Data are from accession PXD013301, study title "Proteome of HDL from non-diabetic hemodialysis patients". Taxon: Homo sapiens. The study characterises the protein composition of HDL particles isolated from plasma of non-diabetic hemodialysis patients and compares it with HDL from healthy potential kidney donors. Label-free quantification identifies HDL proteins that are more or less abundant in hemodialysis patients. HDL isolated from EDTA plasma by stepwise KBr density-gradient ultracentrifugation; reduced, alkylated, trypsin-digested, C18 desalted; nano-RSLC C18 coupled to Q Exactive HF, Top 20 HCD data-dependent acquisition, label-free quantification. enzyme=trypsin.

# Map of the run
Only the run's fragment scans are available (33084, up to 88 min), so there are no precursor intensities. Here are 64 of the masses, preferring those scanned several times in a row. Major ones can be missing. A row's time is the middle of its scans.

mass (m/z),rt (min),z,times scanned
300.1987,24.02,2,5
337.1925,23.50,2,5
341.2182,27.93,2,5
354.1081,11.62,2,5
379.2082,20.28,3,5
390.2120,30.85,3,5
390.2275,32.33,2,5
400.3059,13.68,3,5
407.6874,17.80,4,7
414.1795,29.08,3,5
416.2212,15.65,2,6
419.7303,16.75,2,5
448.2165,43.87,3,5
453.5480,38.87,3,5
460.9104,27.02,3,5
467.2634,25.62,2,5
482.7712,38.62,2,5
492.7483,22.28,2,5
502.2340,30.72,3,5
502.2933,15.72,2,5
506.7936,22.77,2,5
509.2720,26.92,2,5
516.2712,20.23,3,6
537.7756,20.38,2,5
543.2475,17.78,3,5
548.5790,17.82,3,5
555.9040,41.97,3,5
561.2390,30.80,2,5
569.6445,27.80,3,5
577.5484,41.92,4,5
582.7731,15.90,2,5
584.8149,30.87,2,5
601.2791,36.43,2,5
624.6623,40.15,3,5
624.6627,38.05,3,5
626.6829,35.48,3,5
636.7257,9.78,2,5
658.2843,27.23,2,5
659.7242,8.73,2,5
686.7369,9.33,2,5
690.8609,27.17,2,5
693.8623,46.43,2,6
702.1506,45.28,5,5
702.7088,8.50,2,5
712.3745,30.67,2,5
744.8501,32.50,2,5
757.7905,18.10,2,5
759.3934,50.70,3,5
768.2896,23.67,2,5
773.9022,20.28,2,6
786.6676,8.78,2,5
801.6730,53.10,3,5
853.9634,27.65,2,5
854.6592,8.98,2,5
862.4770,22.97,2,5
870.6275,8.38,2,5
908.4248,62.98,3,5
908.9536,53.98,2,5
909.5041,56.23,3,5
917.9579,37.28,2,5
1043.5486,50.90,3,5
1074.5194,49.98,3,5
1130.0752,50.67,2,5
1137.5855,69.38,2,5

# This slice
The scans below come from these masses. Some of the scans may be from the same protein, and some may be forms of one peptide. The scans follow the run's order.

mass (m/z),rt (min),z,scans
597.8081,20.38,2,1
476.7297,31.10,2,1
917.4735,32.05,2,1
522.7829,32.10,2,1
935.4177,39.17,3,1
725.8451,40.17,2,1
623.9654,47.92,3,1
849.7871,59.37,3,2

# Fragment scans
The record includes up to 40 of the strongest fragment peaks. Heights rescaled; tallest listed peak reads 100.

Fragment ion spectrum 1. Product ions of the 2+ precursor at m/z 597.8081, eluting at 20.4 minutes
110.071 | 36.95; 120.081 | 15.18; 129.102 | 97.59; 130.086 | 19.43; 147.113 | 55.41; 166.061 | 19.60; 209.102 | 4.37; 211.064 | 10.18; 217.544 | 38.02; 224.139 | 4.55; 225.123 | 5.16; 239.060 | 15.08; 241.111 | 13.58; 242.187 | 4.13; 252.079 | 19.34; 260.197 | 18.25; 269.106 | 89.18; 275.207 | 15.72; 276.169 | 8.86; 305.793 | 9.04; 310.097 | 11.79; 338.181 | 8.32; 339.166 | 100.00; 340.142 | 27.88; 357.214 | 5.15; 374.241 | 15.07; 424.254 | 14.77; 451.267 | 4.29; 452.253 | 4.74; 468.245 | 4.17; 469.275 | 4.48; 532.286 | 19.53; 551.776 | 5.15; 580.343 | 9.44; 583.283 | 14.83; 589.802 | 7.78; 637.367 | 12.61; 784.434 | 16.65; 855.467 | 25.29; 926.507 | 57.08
Best match: MHAAFGGTFKK (0.99)
Source protein: Phospholipid transfer protein (PLTP, P55058)
Assigned peaks: y1 +K = 147.11; y2 +K = 275.21; y5 +GTF = 580.34; y6 +G = 637.37; y7 +F = 784.43; y8 +A = 855.47; y9 +A = 926.51; y10++ +H = 532.29; b2 +MH = 269.11; b3 +A = 340.14; y1-H2O = 129.10; y1-NH3 = 130.09; a2 = 241.11; internal HA = 209.10; internal FK = 276.17; immonium H = 110.07; immonium F = 120.08

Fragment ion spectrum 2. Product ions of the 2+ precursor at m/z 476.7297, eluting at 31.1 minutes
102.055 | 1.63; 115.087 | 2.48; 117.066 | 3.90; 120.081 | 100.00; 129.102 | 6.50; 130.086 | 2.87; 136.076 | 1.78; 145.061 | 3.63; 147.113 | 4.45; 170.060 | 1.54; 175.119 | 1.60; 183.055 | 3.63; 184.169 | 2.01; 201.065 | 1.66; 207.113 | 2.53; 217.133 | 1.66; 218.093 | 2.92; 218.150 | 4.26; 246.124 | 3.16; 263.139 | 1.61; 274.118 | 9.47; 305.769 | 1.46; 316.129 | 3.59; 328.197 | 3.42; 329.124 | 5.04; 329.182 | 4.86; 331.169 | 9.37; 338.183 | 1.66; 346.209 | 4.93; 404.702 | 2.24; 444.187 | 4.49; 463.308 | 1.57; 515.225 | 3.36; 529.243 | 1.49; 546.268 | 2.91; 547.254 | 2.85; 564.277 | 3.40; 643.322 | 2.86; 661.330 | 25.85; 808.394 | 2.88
Best match: GSFPW[Dioxidation]QAK (0.90)
Source protein: Haptoglobin-related protein (HPR, P00739) (or a close relative)
Assigned peaks: y1 +K = 147.11; y2 +A = 218.15; y3 +Q = 346.21; y4 +W[Dioxidation] = 564.28; y5 +P = 661.33; y5++ = 331.17; y6 +F = 808.39; y6++ = 404.70; b2 +GS = 145.06; y1-H2O = 129.10; y1-NH3 = 130.09; y3-H2O = 328.20; y3-NH3 = 329.18; y4-H2O = 546.27; y4-NH3 = 547.25; b3-H2O = 274.12; a2 = 117.07; internal PW[Dioxidation] = 316.13; internal PW[Dioxidation]Q = 444.19; internal PW[Dioxidation]QA = 515.23; immonium F = 120.08

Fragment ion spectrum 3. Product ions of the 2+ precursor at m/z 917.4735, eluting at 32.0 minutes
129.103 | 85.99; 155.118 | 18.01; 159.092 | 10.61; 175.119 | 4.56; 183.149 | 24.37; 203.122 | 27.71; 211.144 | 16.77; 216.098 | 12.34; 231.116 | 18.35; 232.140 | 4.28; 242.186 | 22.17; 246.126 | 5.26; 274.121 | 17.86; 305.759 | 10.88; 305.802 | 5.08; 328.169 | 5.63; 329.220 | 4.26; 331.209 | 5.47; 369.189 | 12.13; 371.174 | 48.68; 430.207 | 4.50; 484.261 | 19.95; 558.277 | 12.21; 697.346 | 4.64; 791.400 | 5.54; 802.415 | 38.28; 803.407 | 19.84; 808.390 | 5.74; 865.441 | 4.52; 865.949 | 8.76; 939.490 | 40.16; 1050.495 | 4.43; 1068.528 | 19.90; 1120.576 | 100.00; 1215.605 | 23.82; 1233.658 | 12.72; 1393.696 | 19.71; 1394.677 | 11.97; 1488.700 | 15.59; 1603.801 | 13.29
Best match: VMPIC[Carbamidomethyl]LPSKNYAEVGR (0.99)
Source protein: Haptoglobin-related protein (HPR, P00739)
Assigned peaks: y1 +R = 175.12; y2 +G = 232.14; y3 +V = 331.21; y7 = 808.39; y10 +PSK = 1120.58; y11 +L = 1233.66; y12 +C[Carbamidomethyl] = 1393.70; y12++ = 697.35; y14++ +PI = 802.42; b2 +VM = 231.12; b3 +P = 328.17; a2 = 203.12; internal PIC[Carbamidomethyl] = 371.17; internal PIC[Carbamidomethyl]L = 484.26

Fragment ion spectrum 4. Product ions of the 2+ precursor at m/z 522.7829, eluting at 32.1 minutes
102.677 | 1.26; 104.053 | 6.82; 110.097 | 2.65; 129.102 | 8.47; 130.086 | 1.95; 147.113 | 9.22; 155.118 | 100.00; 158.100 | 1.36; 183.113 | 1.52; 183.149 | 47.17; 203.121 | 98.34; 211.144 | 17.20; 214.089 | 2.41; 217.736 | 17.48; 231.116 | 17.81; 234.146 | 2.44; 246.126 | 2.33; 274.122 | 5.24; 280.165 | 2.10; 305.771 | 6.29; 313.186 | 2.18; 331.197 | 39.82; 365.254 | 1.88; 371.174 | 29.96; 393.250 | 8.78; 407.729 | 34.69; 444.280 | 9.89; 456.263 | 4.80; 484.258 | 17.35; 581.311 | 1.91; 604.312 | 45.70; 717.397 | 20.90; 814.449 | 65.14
Compared with scan 3, the neutral mass is about 789.38 Da lighter. Shared peaks include that scan's b2. Shifted by that mass, divided by the ion's charge: that scan's y10 to 331.20 (y3 here), y11 to 444.28 (y4 here), y12 to 604.31 (y5 here), y14++ to 407.73 (y7++ here).
Best match: VMPIC[Carbamidomethyl]LPSK (0.99)
Source protein: Haptoglobin-related protein (HPR, P00739) (or a close relative)
Assigned peaks: y1 +K = 147.11; y2 +S = 234.15; y3 +P = 331.20; y4 +L = 444.28; y5 +C[Carbamidomethyl] = 604.31; y6 +I = 717.40; y7 +P = 814.45; y7++ = 407.73; b2 +VM = 231.12; y1-H2O = 129.10; y1-NH3 = 130.09; y3-H2O = 313.19; a2 = 203.12; internal PI-CO = 183.15; internal PI = 211.14; internal IC[Carbamidomethyl]-CO = 246.13; internal IC[Carbamidomethyl] = 274.12; internal PIC[Carbamidomethyl] = 371.17; internal PIC[Carbamidomethyl]L = 484.26; internal PIC[Carbamidomethyl]LP = 581.31; immonium M = 104.05

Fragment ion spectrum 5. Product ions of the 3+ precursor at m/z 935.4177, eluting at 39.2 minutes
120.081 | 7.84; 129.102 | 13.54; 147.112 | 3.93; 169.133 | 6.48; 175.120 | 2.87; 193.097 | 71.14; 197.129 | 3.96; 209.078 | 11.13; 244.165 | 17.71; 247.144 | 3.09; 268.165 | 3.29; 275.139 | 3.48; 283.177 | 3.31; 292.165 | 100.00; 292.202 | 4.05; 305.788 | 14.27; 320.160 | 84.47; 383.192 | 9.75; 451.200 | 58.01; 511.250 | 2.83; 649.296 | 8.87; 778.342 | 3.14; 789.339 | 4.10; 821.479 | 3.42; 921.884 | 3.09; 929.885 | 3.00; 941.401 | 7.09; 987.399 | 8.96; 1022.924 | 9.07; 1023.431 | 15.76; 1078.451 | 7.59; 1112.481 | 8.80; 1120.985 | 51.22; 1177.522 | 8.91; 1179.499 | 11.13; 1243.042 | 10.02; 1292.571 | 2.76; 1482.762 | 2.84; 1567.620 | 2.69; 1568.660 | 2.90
Best match: [Carbamidomethyl]-YVMLPVADQYDC[Carbamidomethyl]ITHYEGSTC[Carbamidomethyl]PK (0.70)
Source protein: Haptoglobin-related protein (HPR, P00739), if the peptide is right
Assigned peaks: y1 +K = 147.11; y2 +P = 244.17; y6 = 649.30; y7 +E = 778.34; y8 +Y = 941.40; y9 +H = 1078.45; y10 +T = 1179.50; y11 +I = 1292.57; y15++ = 929.89; y16++ +D = 987.40; y17++ +A = 1022.92; y19++ +PV = 1120.99; y20++ +L = 1177.52; y21++ +M = 1243.04; b2 +[Carbamidomethyl]-YV = 320.16; b3 +M = 451.20; y1-H2O = 129.10; y19-NH3++ = 1112.48; a1 = 193.10; a2 = 292.17; internal PV-CO = 169.13; internal PV = 197.13; internal PVA = 268.17; internal PVAD = 383.19; internal PVADQ = 511.25; y17++ isotope = 1023.43

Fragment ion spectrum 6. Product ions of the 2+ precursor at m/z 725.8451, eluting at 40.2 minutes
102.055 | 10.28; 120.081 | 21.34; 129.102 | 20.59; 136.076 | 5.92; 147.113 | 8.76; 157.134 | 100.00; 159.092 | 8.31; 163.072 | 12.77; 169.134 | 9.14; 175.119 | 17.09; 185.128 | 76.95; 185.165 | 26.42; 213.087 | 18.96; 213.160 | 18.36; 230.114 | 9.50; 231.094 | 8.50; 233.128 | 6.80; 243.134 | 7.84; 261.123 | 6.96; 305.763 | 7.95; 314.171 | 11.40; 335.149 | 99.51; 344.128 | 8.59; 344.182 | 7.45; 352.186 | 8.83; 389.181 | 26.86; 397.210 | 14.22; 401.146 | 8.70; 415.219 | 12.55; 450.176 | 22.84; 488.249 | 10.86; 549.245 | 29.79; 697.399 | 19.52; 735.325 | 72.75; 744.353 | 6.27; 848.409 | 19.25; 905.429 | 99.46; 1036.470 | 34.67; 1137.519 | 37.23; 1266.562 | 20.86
Best match: ALETMGLWVDC[Carbamidomethyl]R (0.99)
Source protein: Platelet glycoprotein IX (GP9, P14770)
Assigned peaks: y1 +R = 175.12; y2 +C[Carbamidomethyl] = 335.15; y3 +D = 450.18; y4 +V = 549.25; y5 +W = 735.33; y6 +L = 848.41; y7 +G = 905.43; y8 +M = 1036.47; y9 +T = 1137.52; y10 +E = 1266.56; b2 +AL = 185.13; b3 +E = 314.17; b4 +T = 415.22; b4-H2O = 397.21; a2 = 157.13; internal LE = 243.13; internal LET = 344.18; immonium E = 102.06; immonium W = 159.09

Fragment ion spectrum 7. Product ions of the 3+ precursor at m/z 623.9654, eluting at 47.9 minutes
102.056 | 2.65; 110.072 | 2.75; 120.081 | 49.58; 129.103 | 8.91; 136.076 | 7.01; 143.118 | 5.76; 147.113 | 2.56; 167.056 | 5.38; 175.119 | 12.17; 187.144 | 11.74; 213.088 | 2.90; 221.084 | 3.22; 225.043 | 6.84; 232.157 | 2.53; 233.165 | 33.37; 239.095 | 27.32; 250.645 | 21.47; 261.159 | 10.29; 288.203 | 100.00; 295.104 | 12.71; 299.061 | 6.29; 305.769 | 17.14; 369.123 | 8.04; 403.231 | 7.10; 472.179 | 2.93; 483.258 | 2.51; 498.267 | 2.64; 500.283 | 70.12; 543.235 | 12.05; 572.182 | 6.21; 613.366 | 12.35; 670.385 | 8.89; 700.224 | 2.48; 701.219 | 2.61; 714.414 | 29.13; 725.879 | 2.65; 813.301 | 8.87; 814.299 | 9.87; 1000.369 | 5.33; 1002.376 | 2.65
Best match: FLEQELETITIPDLR and an iron(III) ion in place of three protons (+52.911 Da), position not fixed by the fragments (0.90)
Source protein: Phospholipid transfer protein (PLTP, P55058)
Assigned peaks: y1 +R = 175.12; y2 +L = 288.20; y3 +D = 403.23; y4 +P = 500.28; y4++ = 250.65; y5 +I = 613.37; y6 +T = 714.41; b2 +FL = 261.16; b6 = 813.30; y4-NH3 = 483.26; a2 = 233.17; internal PD = 213.09; immonium E = 102.06; immonium F = 120.08

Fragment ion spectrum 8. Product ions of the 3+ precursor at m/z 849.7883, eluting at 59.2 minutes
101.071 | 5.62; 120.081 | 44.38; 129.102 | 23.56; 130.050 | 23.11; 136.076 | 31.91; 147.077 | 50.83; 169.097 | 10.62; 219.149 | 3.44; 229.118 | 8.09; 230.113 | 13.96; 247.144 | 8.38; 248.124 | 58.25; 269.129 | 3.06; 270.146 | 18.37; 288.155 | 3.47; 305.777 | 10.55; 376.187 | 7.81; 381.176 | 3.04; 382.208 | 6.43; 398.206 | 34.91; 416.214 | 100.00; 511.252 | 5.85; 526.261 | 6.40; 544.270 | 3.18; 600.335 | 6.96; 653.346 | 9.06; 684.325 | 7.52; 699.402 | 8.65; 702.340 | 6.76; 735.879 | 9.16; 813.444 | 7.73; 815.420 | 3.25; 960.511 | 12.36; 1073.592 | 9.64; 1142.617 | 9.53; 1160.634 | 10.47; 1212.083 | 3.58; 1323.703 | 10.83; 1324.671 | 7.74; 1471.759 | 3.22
Best match: unidentified

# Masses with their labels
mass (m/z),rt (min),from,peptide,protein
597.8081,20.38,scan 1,MHAAFGGTFKK,PLTP
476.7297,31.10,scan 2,GSFPW[Dioxidation]QAK,HPR (or a close relative)
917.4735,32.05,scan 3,VMPIC[Carbamidomethyl]LPSKNYAEVGR,HPR
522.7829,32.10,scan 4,VMPIC[Carbamidomethyl]LPSK,HPR (or a close relative)
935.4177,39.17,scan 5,[Carbamidomethyl]-YVMLPVADQYDC[Carbamidomethyl]ITHYEGSTC[Carbamidomethyl]PK (uncertain),"HPR, if the peptide is right"
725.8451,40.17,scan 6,ALETMGLWVDC[Carbamidomethyl]R,GP9
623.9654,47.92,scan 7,FLEQELETITIPDLR with an iron(III) ion in place of three protons (+52.911 Da); the site is not settled,PLTP
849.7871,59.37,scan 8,not assigned,-

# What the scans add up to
- Scans 1 and 7: 2 peptides of Phospholipid transfer protein (PLTP, P55058). These scans cover residues 41-55 and 153-163 of its 493 residues.
- Scans 2, 3 and 4: 3 peptides of Haptoglobin-related protein (HPR, P00739). These scans cover residues 113-120 and 204-219 of its 348 residues. 2 of the peptides could also come from a close relative. Scan 5 may belong here too.